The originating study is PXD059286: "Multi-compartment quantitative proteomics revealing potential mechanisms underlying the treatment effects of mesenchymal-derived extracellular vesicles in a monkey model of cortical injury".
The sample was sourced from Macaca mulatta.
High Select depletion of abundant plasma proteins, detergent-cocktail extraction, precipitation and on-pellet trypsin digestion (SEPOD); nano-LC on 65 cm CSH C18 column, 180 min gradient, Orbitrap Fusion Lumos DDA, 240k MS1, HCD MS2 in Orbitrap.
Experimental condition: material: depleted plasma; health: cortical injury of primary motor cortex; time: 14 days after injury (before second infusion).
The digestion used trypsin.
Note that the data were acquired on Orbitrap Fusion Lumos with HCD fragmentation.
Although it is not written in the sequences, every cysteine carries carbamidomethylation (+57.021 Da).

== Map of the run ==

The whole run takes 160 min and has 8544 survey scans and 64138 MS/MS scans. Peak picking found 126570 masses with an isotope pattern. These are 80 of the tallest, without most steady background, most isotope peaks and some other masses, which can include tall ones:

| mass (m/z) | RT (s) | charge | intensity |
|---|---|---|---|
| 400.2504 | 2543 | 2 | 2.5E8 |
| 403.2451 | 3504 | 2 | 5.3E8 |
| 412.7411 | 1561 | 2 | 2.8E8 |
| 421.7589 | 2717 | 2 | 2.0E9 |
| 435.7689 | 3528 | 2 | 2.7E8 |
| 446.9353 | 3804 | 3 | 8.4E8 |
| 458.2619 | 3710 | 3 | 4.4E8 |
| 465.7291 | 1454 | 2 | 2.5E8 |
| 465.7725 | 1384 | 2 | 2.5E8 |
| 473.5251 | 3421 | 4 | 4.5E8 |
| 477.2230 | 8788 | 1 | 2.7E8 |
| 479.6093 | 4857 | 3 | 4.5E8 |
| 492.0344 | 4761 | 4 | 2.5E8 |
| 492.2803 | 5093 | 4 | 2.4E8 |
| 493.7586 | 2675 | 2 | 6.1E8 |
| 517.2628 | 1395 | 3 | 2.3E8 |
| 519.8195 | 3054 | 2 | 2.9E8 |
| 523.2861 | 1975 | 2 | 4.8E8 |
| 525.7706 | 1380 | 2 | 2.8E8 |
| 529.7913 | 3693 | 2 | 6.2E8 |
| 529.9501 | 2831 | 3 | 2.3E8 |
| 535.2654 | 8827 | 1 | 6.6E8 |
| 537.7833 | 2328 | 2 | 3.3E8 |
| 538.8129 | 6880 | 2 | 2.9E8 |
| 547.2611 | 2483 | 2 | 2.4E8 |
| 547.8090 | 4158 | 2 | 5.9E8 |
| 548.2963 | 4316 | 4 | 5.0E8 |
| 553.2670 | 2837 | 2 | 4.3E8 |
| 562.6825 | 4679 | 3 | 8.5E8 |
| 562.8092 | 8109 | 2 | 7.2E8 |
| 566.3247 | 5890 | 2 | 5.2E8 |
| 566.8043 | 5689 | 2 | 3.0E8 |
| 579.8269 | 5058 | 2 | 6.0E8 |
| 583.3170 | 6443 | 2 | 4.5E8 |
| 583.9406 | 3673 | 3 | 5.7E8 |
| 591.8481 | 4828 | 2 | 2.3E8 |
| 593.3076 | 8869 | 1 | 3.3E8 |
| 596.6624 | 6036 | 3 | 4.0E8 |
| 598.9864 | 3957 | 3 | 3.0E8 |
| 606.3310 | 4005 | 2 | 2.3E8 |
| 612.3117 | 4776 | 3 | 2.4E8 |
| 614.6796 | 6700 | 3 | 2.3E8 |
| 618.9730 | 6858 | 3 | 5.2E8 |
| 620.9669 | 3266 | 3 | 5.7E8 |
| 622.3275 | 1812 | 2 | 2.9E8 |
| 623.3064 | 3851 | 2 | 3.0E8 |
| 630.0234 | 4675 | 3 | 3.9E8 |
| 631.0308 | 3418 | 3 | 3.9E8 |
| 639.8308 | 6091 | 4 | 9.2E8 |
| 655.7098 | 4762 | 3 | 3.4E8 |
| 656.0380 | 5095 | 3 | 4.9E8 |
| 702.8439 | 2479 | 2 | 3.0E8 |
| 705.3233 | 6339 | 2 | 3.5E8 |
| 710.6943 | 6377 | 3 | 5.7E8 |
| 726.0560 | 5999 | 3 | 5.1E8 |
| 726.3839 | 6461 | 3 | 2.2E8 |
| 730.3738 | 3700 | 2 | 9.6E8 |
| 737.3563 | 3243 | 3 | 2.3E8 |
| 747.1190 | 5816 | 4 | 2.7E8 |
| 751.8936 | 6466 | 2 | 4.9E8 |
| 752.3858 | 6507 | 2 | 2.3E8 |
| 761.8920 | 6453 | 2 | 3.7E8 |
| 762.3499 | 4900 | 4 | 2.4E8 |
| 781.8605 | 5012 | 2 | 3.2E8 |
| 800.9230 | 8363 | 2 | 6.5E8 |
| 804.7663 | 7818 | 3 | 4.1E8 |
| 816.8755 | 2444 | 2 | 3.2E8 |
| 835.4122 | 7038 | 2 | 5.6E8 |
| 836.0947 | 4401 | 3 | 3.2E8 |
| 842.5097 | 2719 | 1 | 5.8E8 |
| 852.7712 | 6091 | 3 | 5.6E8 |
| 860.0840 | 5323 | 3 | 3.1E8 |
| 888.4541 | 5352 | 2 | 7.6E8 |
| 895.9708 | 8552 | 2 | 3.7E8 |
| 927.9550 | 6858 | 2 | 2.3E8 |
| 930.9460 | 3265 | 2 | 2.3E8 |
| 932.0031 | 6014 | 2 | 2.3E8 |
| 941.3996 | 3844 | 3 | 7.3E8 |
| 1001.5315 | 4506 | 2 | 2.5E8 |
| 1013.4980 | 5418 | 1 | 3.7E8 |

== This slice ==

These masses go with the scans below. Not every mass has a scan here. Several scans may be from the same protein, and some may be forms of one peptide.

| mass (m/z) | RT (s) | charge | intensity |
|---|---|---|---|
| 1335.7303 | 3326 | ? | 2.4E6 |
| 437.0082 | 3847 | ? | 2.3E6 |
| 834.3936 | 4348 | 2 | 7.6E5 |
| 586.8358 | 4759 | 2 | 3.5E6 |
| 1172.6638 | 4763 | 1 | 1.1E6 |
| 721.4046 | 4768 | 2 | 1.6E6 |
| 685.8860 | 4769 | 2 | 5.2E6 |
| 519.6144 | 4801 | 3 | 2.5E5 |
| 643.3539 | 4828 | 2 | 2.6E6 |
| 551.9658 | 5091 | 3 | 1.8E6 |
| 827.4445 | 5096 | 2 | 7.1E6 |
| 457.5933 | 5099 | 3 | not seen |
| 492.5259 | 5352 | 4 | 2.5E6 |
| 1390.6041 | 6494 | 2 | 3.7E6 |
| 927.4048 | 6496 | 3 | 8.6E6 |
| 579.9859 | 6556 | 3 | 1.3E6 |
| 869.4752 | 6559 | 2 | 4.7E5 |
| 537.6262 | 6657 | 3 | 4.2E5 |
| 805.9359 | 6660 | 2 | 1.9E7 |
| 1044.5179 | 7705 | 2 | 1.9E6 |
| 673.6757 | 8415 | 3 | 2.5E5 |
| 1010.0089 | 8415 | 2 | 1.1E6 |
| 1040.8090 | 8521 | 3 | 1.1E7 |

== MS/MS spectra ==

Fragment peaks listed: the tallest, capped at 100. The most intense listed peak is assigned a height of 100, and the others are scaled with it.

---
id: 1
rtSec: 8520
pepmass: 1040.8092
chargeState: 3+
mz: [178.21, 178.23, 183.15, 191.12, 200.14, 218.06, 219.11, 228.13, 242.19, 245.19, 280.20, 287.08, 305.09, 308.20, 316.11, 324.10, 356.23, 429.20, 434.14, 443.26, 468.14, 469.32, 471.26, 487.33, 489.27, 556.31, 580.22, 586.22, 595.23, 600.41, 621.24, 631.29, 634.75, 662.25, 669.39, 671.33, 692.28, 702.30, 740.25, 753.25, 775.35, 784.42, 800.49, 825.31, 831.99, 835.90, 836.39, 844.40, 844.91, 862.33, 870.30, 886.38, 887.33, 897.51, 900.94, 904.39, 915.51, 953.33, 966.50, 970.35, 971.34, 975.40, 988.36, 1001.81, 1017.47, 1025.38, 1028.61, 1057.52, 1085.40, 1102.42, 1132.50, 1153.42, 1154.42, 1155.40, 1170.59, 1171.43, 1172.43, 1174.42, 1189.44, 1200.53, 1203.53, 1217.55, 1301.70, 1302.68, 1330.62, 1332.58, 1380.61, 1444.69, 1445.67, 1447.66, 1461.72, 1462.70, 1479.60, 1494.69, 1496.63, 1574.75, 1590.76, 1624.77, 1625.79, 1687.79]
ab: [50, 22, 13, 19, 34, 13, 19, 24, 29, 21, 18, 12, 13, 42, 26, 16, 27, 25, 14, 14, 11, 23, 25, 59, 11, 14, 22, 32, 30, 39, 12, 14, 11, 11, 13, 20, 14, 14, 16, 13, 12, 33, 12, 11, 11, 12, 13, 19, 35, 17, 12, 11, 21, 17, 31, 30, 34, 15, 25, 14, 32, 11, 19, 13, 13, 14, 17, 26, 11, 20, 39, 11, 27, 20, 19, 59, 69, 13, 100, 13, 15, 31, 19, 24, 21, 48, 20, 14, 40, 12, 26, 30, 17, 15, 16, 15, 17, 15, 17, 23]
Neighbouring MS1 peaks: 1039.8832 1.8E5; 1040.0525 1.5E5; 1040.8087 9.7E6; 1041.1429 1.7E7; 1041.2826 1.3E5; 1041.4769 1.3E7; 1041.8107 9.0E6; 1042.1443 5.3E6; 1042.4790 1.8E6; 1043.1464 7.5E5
Matches:
1. FASNCCFTNSPPLYCGSEIDAELKNIL (prob. 99%)
Peaks accounted for: 245.19 y2 +IL, 487.33 y4 +KN, 600.41 y5 +L, 800.49 y7 +AE, 915.51 y8 +D, 1028.61 y9 +I, 1301.70 y12 +GSE, 1461.72 y13 +C, 1624.77 y14 +Y, 966.50 y17^2 +PPL, 219.11 b2 +FA, 580.22 b5 +SNC, 740.25 b6 +C, 887.33 b7 +F, 988.36 b8 +T, 1102.42 b9 +N, 1189.44 b10 +S, 1496.63 b13 +PPL, 469.32 y4-18, 356.23 y6-18^2, 897.51 y8-18, 1444.69 y13-17, 870.30 b7-17, 970.35 b8-18, 971.34 b8-17, 1085.40 b9-17, 1171.43 b10-18, 1172.43 b10-17, 1479.60 b13-17, 191.12 a2, 287.08 int. CGS-18, 305.09 int. CGS, 308.20 int. PPL, 316.11 int. DAE, 429.20 int. EIDA, 434.14 int. CGSE, 471.26 int. PPLY, 631.29 int. PPLYC

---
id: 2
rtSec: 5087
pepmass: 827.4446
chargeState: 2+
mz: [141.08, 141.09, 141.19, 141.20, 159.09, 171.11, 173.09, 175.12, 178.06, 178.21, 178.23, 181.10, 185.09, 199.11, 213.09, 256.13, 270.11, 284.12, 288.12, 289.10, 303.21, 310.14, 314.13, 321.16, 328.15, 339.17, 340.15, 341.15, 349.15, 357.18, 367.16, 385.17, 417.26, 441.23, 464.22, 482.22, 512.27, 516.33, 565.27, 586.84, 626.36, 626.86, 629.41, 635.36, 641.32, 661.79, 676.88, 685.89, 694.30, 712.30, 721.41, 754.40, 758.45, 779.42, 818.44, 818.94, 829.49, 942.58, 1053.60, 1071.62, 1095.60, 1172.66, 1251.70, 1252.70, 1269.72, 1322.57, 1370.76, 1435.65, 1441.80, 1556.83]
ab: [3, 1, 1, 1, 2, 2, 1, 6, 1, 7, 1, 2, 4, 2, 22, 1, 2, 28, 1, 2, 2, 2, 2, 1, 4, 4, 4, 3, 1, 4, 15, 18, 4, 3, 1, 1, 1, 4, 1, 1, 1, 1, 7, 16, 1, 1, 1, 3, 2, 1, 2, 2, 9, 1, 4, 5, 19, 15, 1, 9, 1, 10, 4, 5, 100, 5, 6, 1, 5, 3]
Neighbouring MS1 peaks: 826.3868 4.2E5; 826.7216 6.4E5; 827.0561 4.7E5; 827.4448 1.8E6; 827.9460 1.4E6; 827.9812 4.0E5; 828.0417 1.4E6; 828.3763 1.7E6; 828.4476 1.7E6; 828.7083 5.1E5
Matches:
1. PDATPTELAELVNKR (prob. 99%)
Peaks accounted for: 175.12 y1 +R, 303.21 y2 +K, 417.26 y3 +N, 516.33 y4 +V, 629.41 y5 +L, 758.45 y6 +E, 829.49 y7 +A, 942.58 y8 +L, 1071.62 y9 +E, 1172.66 y10 +T, 586.84 y10^2, 1269.72 y11 +P, 635.36 y11^2, 1370.76 y12 +T, 685.89 y12^2, 1441.80 y13 +A, 721.41 y13^2, 1556.83 y14 +D, 213.09 b2 +PD, 284.12 b3 +A, 385.17 b4 +T, 482.22 b5 +P, 1053.60 y9-18, 1251.70 y11-18, 1252.70 y11-17, 626.36 y11-18^2, 676.88 y12-18^2, 367.16 b4-18, 464.22 b5-18, 694.30 b7-18, 185.09 a2, 256.13 a3, 357.18 a4, 818.44 parent-18^2, 818.94 parent-17^2, 171.11 int. TP-28, 173.09 int. AT, 181.10 int. TP-18, 199.11 int. TP, 270.11 int. DAT-18, 288.12 int. DAT, 310.14 int. PTE-18, 328.15 int. PTE, 441.23 int. PTEL, 512.27 int. PTELA, 641.32 int. PTELAE

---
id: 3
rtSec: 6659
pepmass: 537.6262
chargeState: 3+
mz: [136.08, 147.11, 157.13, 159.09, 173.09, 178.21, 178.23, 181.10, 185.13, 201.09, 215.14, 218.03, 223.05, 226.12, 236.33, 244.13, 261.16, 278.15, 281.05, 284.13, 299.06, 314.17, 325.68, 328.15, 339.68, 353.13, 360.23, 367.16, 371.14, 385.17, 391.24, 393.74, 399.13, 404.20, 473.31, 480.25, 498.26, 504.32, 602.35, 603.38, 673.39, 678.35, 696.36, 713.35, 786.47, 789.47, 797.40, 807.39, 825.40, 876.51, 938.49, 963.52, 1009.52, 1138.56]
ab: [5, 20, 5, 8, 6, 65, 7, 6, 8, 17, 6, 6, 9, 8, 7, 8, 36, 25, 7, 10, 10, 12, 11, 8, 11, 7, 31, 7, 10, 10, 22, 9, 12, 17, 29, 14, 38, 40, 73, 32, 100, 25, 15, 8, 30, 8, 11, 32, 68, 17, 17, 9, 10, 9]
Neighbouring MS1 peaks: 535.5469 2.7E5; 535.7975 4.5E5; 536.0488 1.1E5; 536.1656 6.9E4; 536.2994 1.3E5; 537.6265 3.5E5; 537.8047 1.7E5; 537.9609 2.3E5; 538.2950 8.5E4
Matches:
1. LPDATPTELAELVNK (prob. 95%)
Peaks accounted for: 147.11 y1 +K, 261.16 y2 +N, 360.23 y3 +V, 473.31 y4 +L, 602.35 y5 +E, 673.39 y6 +A, 786.47 y7 +L, 393.74 y7^2, 498.26 b5, 696.36 b7 +PT, 825.40 b8 +E, 938.49 b9 +L, 1009.52 b10 +A, 1138.56 b11 +E, 244.13 y2-17, 480.25 b5-18, 678.35 b7-18, 807.39 b8-18, 797.40 a8, 157.13 int. LA-28, 173.09 int. AT, 185.13 int. LA, 201.09 int. AE, 284.13 int. PDA, 314.17 int. ELA, 328.15 int. PTE, 385.17 int. PDAT

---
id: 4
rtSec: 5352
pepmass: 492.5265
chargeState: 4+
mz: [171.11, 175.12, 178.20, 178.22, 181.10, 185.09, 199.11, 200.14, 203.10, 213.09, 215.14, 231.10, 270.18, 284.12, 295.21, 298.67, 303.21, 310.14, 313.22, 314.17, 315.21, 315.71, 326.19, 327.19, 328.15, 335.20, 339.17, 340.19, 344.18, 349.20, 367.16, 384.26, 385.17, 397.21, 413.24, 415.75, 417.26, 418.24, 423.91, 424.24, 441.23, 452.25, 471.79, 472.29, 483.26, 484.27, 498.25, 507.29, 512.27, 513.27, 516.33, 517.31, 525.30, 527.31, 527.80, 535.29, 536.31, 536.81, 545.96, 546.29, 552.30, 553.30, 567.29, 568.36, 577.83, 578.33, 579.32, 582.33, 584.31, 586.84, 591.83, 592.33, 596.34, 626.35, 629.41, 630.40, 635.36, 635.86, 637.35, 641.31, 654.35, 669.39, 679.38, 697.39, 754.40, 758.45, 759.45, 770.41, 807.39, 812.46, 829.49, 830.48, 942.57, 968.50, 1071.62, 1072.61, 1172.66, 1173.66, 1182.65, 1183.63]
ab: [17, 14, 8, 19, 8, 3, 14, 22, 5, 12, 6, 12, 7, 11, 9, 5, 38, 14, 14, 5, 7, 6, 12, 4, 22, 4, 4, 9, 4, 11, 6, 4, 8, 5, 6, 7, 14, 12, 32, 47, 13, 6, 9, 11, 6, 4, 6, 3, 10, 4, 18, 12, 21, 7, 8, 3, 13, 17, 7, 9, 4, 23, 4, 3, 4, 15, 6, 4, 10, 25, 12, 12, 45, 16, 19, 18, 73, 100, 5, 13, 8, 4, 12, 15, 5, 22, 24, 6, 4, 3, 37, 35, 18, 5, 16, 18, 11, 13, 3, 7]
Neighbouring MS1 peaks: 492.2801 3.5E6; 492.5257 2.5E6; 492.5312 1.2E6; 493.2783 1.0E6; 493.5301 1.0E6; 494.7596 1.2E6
Matches:
1. AKLPDATPTELAELVN[+0.9840]KR (prob. 95%)
Peaks accounted for: 175.12 y1 +R, 303.21 y2 +K, 418.24 y3 +N[+0.9840], 517.31 y4 +V, 630.40 y5 +L, 315.71 y5^2, 759.45 y6 +E, 830.48 y7 +A, 415.75 y7^2, 472.29 y8^2 +L, 1072.61 y9 +E, 536.81 y9^2, 1173.66 y10 +T, 635.86 y11^2 +P, 424.24 y11^3, 552.30 y15^3, 200.14 b2 +AK, 313.22 b3 +L, 525.30 b5 +PD, 596.34 b6 +A, 298.67 b6^2, 697.39 b7 +T, 349.20 b7^2, 812.46 y7-18, 527.80 y9-18^2, 770.41 y14-18^2, 295.21 b3-18, 507.29 b5-18, 578.33 b6-18, 579.32 b6-17, 679.38 b7-18, 340.19 b7-18^2, 171.11 int. TP-28, 181.10 int. TP-18, 185.09 int. PD-28, 199.11 int. TP, 203.10 int. TE-28, 213.09 int. PD, 231.10 int. TE, 284.12 int. PDA, 310.14 int. PTE-18, 314.17 int. ELA, 328.15 int. PTE, 344.18 int. TEL, 397.21 int. LPDA, 512.27 int. PTELA, 641.31 int. PTELAE

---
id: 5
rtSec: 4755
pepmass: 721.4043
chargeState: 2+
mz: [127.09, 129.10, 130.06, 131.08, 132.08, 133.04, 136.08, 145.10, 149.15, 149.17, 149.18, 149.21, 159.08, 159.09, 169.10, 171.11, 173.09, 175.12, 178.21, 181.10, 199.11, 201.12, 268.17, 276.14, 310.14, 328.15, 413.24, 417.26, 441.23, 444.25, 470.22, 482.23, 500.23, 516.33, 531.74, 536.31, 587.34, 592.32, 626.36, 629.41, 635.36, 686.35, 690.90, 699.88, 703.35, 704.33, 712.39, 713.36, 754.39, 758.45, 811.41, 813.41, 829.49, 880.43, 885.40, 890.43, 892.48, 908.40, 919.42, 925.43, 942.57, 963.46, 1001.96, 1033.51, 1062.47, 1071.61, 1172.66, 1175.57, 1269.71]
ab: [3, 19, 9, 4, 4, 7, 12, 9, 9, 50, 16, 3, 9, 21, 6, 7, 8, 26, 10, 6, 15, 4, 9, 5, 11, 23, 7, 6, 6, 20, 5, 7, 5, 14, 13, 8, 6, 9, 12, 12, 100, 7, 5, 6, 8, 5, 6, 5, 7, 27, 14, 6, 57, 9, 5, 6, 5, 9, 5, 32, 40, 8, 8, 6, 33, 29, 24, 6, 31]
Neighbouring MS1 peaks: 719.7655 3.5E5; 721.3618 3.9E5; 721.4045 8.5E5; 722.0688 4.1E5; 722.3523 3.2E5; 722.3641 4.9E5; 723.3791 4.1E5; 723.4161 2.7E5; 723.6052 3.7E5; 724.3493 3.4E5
Against scan 2, this peptide measures about 212.08 Da lighter. Shared peaks include that scan's y5, y6, y7, y8, y9, y10, y11 and y11^2. Shifted by that mass: scan 2's b4 to 173.09 (b2 here).
Matches:
1. ATPTELAELVNKR (prob. 99%)
Peaks accounted for: 175.12 y1 +R, 417.26 y3 +NK, 516.33 y4 +V, 629.41 y5 +L, 758.45 y6 +E, 829.49 y7 +A, 942.57 y8 +L, 1071.61 y9 +E, 536.31 y9^2, 1172.66 y10 +T, 1269.71 y11 +P, 635.36 y11^2, 173.09 b2 +AT, 500.23 b5 +PTE, 813.41 b8 +LAE, 626.36 y11-18^2, 482.23 b5-18, 145.10 a2, 712.39 parent-18^2, 171.11 int. TP-28, 181.10 int. TP-18, 199.11 int. TP, 310.14 int. PTE-18, 328.15 int. PTE, 413.24 int. AELV, 441.23 int. PTEL

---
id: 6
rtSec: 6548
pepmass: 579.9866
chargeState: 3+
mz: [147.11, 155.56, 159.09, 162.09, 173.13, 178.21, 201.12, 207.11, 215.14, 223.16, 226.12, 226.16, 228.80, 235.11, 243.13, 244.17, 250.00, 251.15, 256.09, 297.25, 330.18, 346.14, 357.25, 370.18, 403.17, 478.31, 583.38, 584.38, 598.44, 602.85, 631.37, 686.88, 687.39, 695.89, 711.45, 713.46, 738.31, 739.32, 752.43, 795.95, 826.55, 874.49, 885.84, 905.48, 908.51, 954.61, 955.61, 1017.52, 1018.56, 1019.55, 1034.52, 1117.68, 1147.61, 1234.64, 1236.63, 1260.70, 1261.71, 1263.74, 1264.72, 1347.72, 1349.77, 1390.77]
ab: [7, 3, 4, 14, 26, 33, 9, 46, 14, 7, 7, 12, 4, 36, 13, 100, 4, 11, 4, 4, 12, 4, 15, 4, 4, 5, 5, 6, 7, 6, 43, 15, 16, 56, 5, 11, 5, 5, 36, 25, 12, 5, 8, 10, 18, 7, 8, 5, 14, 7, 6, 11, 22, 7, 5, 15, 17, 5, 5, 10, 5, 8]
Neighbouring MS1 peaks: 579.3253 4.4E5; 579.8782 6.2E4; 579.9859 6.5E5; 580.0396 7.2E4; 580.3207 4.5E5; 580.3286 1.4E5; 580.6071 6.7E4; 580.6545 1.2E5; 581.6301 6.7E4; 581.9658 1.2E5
Matches:
1. FSIEGSYQLDKILPK (prob. 99%)
Peaks accounted for: 147.11 y1 +K, 244.17 y2 +P, 357.25 y3 +L, 598.44 y5 +KI, 713.46 y6 +D, 826.55 y7 +L, 954.61 y8 +Q, 1117.68 y9 +Y, 602.85 y10^2 +S, 1261.71 y11 +G, 631.37 y11^2, 1390.77 y12 +E, 695.89 y12^2, 752.43 y13^2 +I, 795.95 y14^2 +S, 235.11 b2 +FS, 226.16 y2-18, 686.88 y12-18^2, 687.39 y12-17^2, 330.18 b3-18, 207.11 a2, 173.13 int. SI-28, 201.12 int. SI, 215.14 int. IE-28, 243.13 int. IE, 955.61 y8 13C

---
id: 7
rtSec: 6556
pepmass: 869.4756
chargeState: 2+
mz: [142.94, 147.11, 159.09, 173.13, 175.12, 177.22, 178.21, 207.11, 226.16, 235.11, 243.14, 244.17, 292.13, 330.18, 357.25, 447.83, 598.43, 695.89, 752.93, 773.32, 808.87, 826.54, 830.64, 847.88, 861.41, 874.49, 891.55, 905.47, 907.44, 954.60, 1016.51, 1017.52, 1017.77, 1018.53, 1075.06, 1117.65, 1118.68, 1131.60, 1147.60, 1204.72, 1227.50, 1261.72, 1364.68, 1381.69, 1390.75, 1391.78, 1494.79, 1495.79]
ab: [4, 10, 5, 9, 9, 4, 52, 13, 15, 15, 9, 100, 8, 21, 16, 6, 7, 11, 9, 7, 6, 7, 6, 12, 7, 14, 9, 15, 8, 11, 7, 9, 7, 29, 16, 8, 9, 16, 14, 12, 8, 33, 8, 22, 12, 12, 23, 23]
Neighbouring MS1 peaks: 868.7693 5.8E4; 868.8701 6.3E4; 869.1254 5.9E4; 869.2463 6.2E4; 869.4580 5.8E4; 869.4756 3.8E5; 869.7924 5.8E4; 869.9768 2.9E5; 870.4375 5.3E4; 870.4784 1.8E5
The same neutral mass as scan 6, in a different charge state and at about the same time. Recurring here: scan 6's y2, y3, y5, y7, y8, y11, y12 and y12^2.
Matches:
1. FSIEGSYQLDKILPK (prob. 99%)
Peaks accounted for: 147.11 y1 +K, 244.17 y2 +P, 357.25 y3 +L, 598.43 y5 +KI, 826.54 y7 +LD, 954.60 y8 +Q, 1117.65 y9 +Y, 1204.72 y10 +S, 1261.72 y11 +G, 1390.75 y12 +E, 695.89 y12^2, 235.11 b2 +FS, 1381.69 b12, 1494.79 b13 +L, 226.16 y2-18, 330.18 b3-18, 1364.68 b12-17, 207.11 a2, 243.14 int. IE, 292.13 int. YQ, 1495.79 b13 13C

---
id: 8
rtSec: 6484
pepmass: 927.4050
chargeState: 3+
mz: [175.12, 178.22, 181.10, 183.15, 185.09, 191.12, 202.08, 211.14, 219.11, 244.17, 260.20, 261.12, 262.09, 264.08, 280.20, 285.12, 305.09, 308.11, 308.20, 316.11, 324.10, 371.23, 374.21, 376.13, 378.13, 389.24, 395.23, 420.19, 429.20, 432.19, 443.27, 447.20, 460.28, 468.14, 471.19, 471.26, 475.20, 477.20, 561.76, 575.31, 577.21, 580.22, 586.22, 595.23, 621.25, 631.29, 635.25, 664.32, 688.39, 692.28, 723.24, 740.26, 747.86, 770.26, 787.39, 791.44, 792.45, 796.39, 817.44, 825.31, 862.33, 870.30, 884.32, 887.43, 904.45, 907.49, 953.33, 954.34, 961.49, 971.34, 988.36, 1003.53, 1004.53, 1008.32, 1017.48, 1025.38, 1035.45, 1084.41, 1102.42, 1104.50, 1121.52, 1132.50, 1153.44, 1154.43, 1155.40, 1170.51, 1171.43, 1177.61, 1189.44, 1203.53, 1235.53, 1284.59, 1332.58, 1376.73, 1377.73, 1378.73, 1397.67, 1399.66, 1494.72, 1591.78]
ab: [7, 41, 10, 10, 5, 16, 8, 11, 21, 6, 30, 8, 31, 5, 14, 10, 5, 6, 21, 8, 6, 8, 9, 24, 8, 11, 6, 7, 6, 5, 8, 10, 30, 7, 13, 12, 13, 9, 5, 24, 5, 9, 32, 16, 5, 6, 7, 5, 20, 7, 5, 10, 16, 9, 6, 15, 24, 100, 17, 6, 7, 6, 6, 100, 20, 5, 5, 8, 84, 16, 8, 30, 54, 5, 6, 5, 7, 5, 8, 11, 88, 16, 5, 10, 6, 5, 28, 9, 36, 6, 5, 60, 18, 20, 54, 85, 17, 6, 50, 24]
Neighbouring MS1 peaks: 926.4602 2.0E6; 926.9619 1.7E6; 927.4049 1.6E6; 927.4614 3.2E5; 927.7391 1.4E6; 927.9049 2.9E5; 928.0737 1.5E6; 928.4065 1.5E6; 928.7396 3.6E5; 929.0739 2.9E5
Compared with scan 1, the neutral mass is about 340.21 Da lighter. Recurring here: that scan's b2, b5, b6, b8, b9 and b10. Moved by the same mass: that scan's y5 to 260.20 (y2 here), y7 to 460.28 (y4 here), y8 to 575.31 (y5 here), y9 to 688.39 (y6 here), y12 to 961.49 (y9 here).
Matches:
1. FASNCCFTNSPPLYCGSEIDAELK (prob. 99%)
Peaks accounted for: 260.20 y2 +LK, 389.24 y3 +E, 460.28 y4 +A, 575.31 y5 +D, 688.39 y6 +I, 817.44 y7 +E, 961.49 y9 +GS, 1121.52 y10 +C, 1284.59 y11 +Y, 1397.67 y12 +L, 1494.72 y13 +P, 747.86 y13^2, 1591.78 y14 +P, 796.39 y14^2, 219.11 b2 +FA, 420.19 b4 +SN, 580.22 b5 +C, 740.26 b6 +C, 988.36 b8 +FT, 1102.42 b9 +N, 1189.44 b10 +S, 371.23 y3-18, 887.43 y8-17, 1104.50 y10-17, 787.39 y14-18^2, 723.24 b6-17, 870.30 b7-17, 971.34 b8-17, 1084.41 b9-18, 1171.43 b10-18, 191.12 a2, 183.15 int. PL-28, 185.09 int. SP, 202.08 int. SN, 211.14 int. PL, 305.09 int. CGS, 308.11 int. CF, 308.20 int. PPL, 316.11 int. DAE, 324.10 int. YC, 374.21 int. PLY, 395.23 int. SPPL, 429.20 int. EIDA, 468.14 int. CCF, 471.26 int. PPLY, 631.29 int. PPLYC

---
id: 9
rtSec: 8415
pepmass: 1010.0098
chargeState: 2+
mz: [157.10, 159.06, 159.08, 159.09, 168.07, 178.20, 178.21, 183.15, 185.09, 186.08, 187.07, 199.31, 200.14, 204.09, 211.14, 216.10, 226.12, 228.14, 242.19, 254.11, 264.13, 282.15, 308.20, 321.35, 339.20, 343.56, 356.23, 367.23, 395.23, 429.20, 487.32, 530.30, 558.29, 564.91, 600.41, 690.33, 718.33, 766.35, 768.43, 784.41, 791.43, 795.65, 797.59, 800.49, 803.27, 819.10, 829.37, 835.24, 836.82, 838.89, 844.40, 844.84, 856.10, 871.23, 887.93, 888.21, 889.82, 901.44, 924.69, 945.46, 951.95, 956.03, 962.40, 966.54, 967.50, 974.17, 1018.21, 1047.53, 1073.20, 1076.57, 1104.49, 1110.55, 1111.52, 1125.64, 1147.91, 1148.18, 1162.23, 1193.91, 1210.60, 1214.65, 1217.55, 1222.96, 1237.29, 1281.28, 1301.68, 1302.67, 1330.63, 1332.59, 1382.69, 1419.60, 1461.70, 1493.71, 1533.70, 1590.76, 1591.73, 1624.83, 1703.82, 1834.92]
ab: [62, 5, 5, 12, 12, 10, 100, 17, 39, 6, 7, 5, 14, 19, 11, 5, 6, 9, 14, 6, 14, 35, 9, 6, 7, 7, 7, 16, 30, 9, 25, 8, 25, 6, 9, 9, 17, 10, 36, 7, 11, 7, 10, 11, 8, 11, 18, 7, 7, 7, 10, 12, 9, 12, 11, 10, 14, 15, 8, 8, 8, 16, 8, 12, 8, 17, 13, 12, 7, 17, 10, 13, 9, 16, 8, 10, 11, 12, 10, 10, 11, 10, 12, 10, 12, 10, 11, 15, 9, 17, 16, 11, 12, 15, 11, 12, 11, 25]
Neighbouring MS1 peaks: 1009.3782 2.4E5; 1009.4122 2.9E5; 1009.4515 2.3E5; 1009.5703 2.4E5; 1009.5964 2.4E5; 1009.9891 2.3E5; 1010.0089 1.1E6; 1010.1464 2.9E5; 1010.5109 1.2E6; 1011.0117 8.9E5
Against scan 1, the neutral mass is about 1101.40 Da lighter. Recurring here: scan 1's y4, y5, y7, y12 and y13. Moved by the same mass: scan 1's b13 to 395.23 (b4 here).
Matches:
1. SPPLYCGSEIDAELKNIL (prob. 99%)
Peaks accounted for: 487.32 y4, 600.41 y5 +L, 800.49 y7 +AE, 1301.68 y12, 1461.70 y13 +C, 1834.92 y16 +PLY, 185.09 b2 +SP, 282.15 b3 +P, 395.23 b4 +L, 558.29 b5 +Y, 718.33 b6 +C, 1104.49 b10, 1419.60 b13 +DAE, 887.93 b16^2 +LKN, 264.13 b3-18, 157.10 a2, 367.23 a4, 690.33 a6, 308.20 int. PPL, 356.23 int. LKN, 429.20 int. EIDA

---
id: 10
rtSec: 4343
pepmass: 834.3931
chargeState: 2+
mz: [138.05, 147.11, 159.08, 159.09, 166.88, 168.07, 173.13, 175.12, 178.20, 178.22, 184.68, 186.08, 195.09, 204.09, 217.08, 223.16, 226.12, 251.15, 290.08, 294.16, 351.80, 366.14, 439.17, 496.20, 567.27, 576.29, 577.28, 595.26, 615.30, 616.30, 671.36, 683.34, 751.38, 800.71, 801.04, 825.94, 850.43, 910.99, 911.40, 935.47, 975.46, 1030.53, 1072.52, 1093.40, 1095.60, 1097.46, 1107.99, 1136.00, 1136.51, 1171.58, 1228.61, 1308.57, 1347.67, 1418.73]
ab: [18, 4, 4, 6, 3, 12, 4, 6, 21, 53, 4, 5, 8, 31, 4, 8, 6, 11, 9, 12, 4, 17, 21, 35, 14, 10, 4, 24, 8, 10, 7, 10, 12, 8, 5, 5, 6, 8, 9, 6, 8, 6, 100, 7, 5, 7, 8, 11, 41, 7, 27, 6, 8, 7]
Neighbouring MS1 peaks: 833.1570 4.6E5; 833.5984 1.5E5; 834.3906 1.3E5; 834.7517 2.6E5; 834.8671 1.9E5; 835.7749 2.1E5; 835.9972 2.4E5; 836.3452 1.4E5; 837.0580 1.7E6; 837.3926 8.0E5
Matches: none found

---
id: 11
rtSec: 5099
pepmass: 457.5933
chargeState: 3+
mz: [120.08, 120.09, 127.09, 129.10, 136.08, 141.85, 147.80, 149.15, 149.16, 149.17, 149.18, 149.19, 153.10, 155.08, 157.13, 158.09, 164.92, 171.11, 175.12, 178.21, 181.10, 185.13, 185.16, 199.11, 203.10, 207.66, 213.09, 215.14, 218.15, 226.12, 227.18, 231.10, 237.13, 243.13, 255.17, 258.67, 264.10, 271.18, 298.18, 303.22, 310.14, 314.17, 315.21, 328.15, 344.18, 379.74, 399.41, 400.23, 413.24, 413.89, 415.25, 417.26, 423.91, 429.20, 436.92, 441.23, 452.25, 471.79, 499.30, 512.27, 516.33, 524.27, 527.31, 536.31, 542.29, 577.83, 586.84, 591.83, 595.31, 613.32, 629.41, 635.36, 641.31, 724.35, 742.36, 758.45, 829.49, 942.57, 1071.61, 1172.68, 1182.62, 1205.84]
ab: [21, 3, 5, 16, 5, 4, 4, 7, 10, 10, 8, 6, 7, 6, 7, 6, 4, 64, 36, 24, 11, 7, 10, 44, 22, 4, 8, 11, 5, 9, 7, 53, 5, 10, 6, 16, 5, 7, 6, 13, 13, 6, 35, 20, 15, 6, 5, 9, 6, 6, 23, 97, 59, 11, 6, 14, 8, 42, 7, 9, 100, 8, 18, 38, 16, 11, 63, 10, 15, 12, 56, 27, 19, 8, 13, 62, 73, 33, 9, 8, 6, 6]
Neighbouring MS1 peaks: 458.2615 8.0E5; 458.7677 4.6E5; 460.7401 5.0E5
Compared with scan 5, this peptide measures about 71.04 Da lighter. Shared peaks include scan 5's y4, y5, y6, y7, y8, y9, y9^2 and y11^2. Shifted by that mass: scan 5's b5 to 429.20 (b4 here), b8 to 742.36 (b7 here).
Matches:
1. TPTELAELVNKR (prob. 99%)
Peaks accounted for: 175.12 y1 +R, 303.22 y2 +K, 417.26 y3 +N, 516.33 y4 +V, 258.67 y4^2, 629.41 y5 +L, 315.21 y5^2, 758.45 y6 +E, 829.49 y7 +A, 415.25 y7^2, 942.57 y8 +L, 471.79 y8^2, 1071.61 y9 +E, 536.31 y9^2, 586.84 y10^2 +T, 635.36 y11^2 +P, 423.91 y11^3, 199.11 b2 +TP, 429.20 b4 +TE, 542.29 b5 +L, 613.32 b6 +A, 742.36 b7 +E, 158.09 y1-17, 400.23 y3-17, 499.30 y4-17, 527.31 y9-18^2, 577.83 y10-18^2, 181.10 b2-18, 524.27 b5-18, 595.31 b6-18, 724.35 b7-18, 171.11 a2, 157.13 int. LA-28, 185.13 int. LA, 203.10 int. TE-28, 213.09 int. TE-18, 215.14 int. EL-28, 231.10 int. TE, 243.13 int. EL, 310.14 int. PTE-18, 314.17 int. ELA, 328.15 int. PTE, 344.18 int. TEL, 413.24 int. AELV, 441.23 int. PTEL, 512.27 int. PTELA, 641.31 int. PTELAE

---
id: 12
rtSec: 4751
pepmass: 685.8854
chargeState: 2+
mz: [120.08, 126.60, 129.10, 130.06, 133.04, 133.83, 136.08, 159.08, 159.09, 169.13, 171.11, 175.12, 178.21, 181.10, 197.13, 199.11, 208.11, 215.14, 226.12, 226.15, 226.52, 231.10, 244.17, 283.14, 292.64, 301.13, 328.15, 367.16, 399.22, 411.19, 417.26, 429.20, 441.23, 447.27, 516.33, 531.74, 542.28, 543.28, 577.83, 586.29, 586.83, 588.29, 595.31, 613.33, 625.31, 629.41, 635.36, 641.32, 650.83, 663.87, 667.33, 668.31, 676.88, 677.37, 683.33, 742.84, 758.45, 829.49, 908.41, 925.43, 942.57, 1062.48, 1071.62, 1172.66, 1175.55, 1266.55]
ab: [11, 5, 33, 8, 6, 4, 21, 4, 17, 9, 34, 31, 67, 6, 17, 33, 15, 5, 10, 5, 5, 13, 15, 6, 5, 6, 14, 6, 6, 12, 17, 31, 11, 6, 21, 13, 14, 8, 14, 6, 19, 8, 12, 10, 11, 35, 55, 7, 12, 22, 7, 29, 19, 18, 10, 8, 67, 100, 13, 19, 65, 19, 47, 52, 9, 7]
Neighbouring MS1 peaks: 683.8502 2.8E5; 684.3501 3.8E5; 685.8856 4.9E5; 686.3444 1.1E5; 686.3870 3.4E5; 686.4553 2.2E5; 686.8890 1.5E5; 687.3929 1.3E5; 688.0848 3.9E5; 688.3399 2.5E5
Same neutral mass as scan 11, at another charge, but 6 min earlier. Recurring here: that scan's y4, y5, y6, y7, y8, y9, y10^2 and y11^2.
Matches:
1. TPTELAELVNKR (prob. 99%)
Peaks accounted for: 175.12 y1 +R, 417.26 y3 +NK, 516.33 y4 +V, 629.41 y5 +L, 758.45 y6 +E, 829.49 y7 +A, 942.57 y8 +L, 1071.62 y9 +E, 1172.66 y10 +T, 586.83 y10^2, 635.36 y11^2 +P, 199.11 b2 +TP, 429.20 b4 +TE, 542.28 b5 +L, 613.33 b6 +A, 577.83 y10-18^2, 181.10 b2-18, 411.19 b4-18, 595.31 b6-18, 171.11 a2, 676.88 parent-18^2, 677.37 parent-17^2, 231.10 int. TE, 328.15 int. PTE, 441.23 int. PTEL, 641.32 int. PTELAE

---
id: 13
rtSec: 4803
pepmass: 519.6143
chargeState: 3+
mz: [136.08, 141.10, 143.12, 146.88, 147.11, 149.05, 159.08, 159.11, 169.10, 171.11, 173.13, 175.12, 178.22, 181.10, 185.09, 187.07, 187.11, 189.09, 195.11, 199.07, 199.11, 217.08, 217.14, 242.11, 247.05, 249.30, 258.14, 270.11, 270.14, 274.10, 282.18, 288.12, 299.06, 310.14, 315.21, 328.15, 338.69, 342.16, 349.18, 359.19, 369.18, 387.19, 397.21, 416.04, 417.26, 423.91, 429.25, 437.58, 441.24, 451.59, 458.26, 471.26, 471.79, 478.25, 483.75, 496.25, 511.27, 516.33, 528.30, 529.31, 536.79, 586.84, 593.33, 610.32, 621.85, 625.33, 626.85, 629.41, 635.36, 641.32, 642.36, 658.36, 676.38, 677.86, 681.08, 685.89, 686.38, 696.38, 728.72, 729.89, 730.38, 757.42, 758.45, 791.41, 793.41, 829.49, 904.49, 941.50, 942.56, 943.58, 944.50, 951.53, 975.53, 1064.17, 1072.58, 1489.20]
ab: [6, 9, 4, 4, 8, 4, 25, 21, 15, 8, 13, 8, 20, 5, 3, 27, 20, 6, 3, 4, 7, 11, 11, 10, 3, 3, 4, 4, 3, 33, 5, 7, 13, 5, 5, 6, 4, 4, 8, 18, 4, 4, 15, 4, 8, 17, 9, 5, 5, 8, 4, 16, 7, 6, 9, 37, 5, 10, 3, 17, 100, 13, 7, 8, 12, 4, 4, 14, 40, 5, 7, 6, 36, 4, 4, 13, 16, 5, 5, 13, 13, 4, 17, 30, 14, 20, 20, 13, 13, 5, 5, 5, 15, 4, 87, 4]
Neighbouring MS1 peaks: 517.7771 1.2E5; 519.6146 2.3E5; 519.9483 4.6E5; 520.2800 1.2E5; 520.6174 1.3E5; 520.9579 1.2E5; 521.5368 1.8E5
Compared with scan 2, the neutral mass is about 97.05 Da lighter. The peaks in common include that scan's y3, y4, y5, y6, y7, y10^2, y11^2 and y12^2. Shifted by that mass: scan 2's b3 to 187.07 (b2 here), b4 to 288.12 (b3 here).
Matches:
1. DATPTELAELVNKR (prob. 99%)
Peaks accounted for: 175.12 y1 +R, 417.26 y3 +NK, 516.33 y4 +V, 629.41 y5 +L, 315.21 y5^2, 758.45 y6 +E, 829.49 y7 +A, 471.79 y8^2 +L, 586.84 y10^2 +TE, 635.36 y11^2 +P, 423.91 y11^3, 685.89 y12^2 +T, 187.07 b2 +DA, 288.12 b3 +T, 626.85 y11-17^2, 270.11 b3-18, 159.08 a2, 270.14 int. ATP, 310.14 int. PTE-18, 328.15 int. PTE, 441.24 int. PTEL, 641.32 int. PTELAE

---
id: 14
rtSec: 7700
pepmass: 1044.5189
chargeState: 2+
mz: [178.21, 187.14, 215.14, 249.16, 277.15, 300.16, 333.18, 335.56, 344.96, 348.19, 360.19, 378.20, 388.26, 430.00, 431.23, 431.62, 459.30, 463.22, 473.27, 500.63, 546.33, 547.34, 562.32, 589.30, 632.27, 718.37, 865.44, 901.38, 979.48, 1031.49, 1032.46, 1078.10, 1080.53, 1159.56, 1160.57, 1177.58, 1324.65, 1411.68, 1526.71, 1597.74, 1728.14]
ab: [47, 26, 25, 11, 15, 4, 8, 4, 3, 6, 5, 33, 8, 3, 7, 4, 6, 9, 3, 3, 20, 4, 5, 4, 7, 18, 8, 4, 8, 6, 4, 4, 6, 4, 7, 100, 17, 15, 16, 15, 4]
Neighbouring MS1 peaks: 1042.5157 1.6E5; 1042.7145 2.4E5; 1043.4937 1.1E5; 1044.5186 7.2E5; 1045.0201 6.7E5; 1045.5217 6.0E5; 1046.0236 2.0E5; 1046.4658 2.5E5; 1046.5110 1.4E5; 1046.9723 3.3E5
Matches:
1. TLYLADSFPTNFGDSAGALK (prob. 99%)
Peaks accounted for: 388.26 y4, 459.30 y5 +A, 546.33 y6 +S, 718.37 y8 +GD, 865.44 y9 +F, 979.48 y10 +N, 1080.53 y11 +T, 1177.58 y12 +P, 589.30 y12^2, 1324.65 y13 +F, 1411.68 y14 +S, 1526.71 y15 +D, 1597.74 y16 +A, 215.14 b2 +TL, 378.20 b3 +Y, 562.32 b5 +LA, 1159.56 y12-18, 1160.57 y12-17, 360.19 b3-18, 473.27 b4-18, 187.14 a2, 249.16 int. LY-28, 277.15 int. LY, 300.16 int. LAD, 348.19 int. YLA, 463.22 int. YLAD, 632.27 int. PTNFGD

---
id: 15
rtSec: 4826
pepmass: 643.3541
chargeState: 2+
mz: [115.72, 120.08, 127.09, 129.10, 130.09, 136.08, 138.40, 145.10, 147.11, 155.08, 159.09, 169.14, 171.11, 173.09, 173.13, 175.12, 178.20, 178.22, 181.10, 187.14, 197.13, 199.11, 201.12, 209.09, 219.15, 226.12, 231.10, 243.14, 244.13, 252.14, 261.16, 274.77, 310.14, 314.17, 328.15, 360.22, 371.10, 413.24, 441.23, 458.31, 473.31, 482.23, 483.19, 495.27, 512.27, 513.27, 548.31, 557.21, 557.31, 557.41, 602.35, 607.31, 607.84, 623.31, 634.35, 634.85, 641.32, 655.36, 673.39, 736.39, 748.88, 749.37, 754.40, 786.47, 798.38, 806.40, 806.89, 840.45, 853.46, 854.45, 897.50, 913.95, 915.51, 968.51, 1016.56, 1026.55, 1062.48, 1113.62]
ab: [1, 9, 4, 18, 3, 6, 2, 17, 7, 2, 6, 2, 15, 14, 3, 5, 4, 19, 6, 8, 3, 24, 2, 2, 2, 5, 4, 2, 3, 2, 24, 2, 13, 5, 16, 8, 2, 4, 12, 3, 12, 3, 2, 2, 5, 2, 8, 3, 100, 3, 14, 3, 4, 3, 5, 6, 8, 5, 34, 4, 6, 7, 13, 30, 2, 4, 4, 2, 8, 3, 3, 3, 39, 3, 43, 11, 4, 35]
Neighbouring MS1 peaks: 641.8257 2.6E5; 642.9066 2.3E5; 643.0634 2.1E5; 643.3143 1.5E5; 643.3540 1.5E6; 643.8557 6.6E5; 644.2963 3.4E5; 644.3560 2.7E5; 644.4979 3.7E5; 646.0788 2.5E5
Against scan 5, this peptide measures about 156.10 Da lighter. The peaks in common include that scan's b2. Moved by the same mass: scan 5's y3 to 261.16 (y2 here), y4 to 360.22 (y3 here), y5 to 473.31 (y4 here), y6 to 602.35 (y5 here), y7 to 673.39 (y6 here).
Matches:
1. ATPTELAELVNK (prob. 99%)
Peaks accounted for: 147.11 y1 +K, 261.16 y2 +N, 360.22 y3 +V, 473.31 y4 +L, 602.35 y5 +E, 673.39 y6 +A, 786.47 y7 +L, 915.51 y8 +E, 1016.56 y9 +T, 1113.62 y10 +P, 557.31 y10^2, 607.84 y11^2 +T, 173.09 b2 +AT, 129.10 y1-18, 130.09 y1-17, 243.14 y2-18, 244.13 y2-17, 897.50 y8-18, 548.31 y10-18^2, 155.08 b2-18, 252.14 b3-18, 482.23 b5-18, 145.10 a2, 634.35 parent-18^2, 634.85 parent-17^2, 171.11 int. TP-28, 181.10 int. TP-18, 199.11 int. TP, 231.10 int. TE, 310.14 int. PTE-18, 314.17 int. ELA, 328.15 int. PTE, 413.24 int. AELV, 441.23 int. PTEL, 512.27 int. PTELA, 641.32 int. PTELAE

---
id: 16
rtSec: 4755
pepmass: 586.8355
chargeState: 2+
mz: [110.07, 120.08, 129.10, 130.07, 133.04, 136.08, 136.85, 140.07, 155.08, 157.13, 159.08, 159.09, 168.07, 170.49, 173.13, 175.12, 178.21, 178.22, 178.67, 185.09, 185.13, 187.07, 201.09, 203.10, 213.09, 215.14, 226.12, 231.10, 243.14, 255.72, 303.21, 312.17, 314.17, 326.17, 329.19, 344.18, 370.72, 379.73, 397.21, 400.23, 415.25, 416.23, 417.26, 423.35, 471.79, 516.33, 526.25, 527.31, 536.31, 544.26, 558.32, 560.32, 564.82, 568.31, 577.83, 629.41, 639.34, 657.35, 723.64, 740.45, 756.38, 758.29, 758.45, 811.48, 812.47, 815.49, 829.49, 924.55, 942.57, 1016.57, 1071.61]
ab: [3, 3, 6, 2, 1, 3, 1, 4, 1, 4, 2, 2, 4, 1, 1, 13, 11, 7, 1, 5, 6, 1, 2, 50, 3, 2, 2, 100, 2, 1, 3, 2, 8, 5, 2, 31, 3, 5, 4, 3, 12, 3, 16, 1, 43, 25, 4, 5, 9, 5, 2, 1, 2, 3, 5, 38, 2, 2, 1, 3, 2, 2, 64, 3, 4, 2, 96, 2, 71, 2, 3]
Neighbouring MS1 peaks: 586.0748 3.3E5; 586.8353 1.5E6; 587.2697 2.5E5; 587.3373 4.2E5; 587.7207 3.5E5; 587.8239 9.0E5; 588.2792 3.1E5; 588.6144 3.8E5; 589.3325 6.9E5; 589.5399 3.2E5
Against scan 12, this peptide measures about 198.10 Da lighter. Recurring here: scan 12's y1, y3, y4, y5, y6, y7, y8 and y9. Shifted by that mass, divided by the ion's charge: that scan's b4 to 231.10 (b2 here), b5 to 344.18 (b3 here), y11^2 to 536.31 (y9^2 here).
Matches:
1. TELAELVNKR (prob. 99%)
Peaks accounted for: 175.12 y1 +R, 303.21 y2 +K, 417.26 y3 +N, 516.33 y4 +V, 629.41 y5 +L, 758.45 y6 +E, 379.73 y6^2, 829.49 y7 +A, 415.25 y7^2, 942.57 y8 +L, 471.79 y8^2, 1071.61 y9 +E, 536.31 y9^2, 231.10 b2 +TE, 344.18 b3 +L, 544.26 b5 +AE, 657.35 b6 +L, 400.23 y3-17, 740.45 y6-18, 370.72 y6-18^2, 811.48 y7-18, 812.47 y7-17, 527.31 y9-18^2, 213.09 b2-18, 326.17 b3-18, 397.21 b4-18, 526.25 b5-18, 639.34 b6-18, 203.10 a2, 577.83 parent-18^2, 157.13 int. LA-28, 185.13 int. LA, 201.09 int. AE, 314.17 int. ELA

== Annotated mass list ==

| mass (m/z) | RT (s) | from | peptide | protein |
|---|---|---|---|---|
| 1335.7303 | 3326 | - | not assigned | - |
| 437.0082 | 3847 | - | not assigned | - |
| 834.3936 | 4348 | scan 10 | not assigned | - |
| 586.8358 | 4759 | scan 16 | TELAELVNKR | Vitamin D-binding protein (G7MT44) |
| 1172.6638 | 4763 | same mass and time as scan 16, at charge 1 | TELAELVNKR | Vitamin D-binding protein (G7MT44) |
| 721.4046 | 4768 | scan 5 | ATPTELAELVNKR | Vitamin D-binding protein (G7MT44) |
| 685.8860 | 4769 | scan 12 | TPTELAELVNKR | Vitamin D-binding protein (G7MT44) |
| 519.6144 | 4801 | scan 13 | DATPTELAELVNKR | Vitamin D-binding protein (G7MT44) |
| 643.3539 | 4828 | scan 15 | ATPTELAELVNK | Vitamin D-binding protein (G7MT44) |
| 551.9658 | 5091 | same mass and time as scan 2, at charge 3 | PDATPTELAELVNKR | Vitamin D-binding protein (G7MT44) |
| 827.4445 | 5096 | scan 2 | PDATPTELAELVNKR | Vitamin D-binding protein (G7MT44) |
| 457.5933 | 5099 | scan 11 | TPTELAELVNKR | Vitamin D-binding protein (G7MT44) |
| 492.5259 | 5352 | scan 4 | AKLPDATPTELAELVN[+0.9840]KR | Vitamin D-binding protein (G7MT44) |
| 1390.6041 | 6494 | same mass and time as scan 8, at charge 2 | FASNCCFTNSPPLYCGSEIDAELK | Vitamin D-binding protein (G7MT44) |
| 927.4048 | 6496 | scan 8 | FASNCCFTNSPPLYCGSEIDAELK | Vitamin D-binding protein (G7MT44) |
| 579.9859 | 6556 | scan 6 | FSIEGSYQLDKILPK | Serpin domain-containing protein (G7MW29) |
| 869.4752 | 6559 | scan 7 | FSIEGSYQLDKILPK | Serpin domain-containing protein (G7MW29) |
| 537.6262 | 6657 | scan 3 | LPDATPTELAELVNK | Vitamin D-binding protein (G7MT44) |
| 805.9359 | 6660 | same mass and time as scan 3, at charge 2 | LPDATPTELAELVNK | Vitamin D-binding protein (G7MT44) |
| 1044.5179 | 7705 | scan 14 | TLYLADSFPTNFGDSAGALK | Serpin domain-containing protein (G7MW29) |
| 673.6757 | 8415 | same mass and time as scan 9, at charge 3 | SPPLYCGSEIDAELKNIL | Vitamin D-binding protein (G7MT44) |
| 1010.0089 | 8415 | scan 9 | SPPLYCGSEIDAELKNIL | Vitamin D-binding protein (G7MT44) |
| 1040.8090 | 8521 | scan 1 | FASNCCFTNSPPLYCGSEIDAELKNIL | Vitamin D-binding protein (G7MT44) |

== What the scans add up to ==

- Scans 1, 2, 3, 4, 5, 8, 9, 11, 12, 13, 15 and 16: 11 peptides of Vitamin D-binding protein (GC, G7MT44). These scans cover residues 444-461 and 464-490 of its 490 residues.
- Scans 6, 7 and 14: 2 peptides of Serpin domain-containing protein (EGK_18505, G7MW29). These scans cover residues 151-170 and 306-320 of its 407 residues.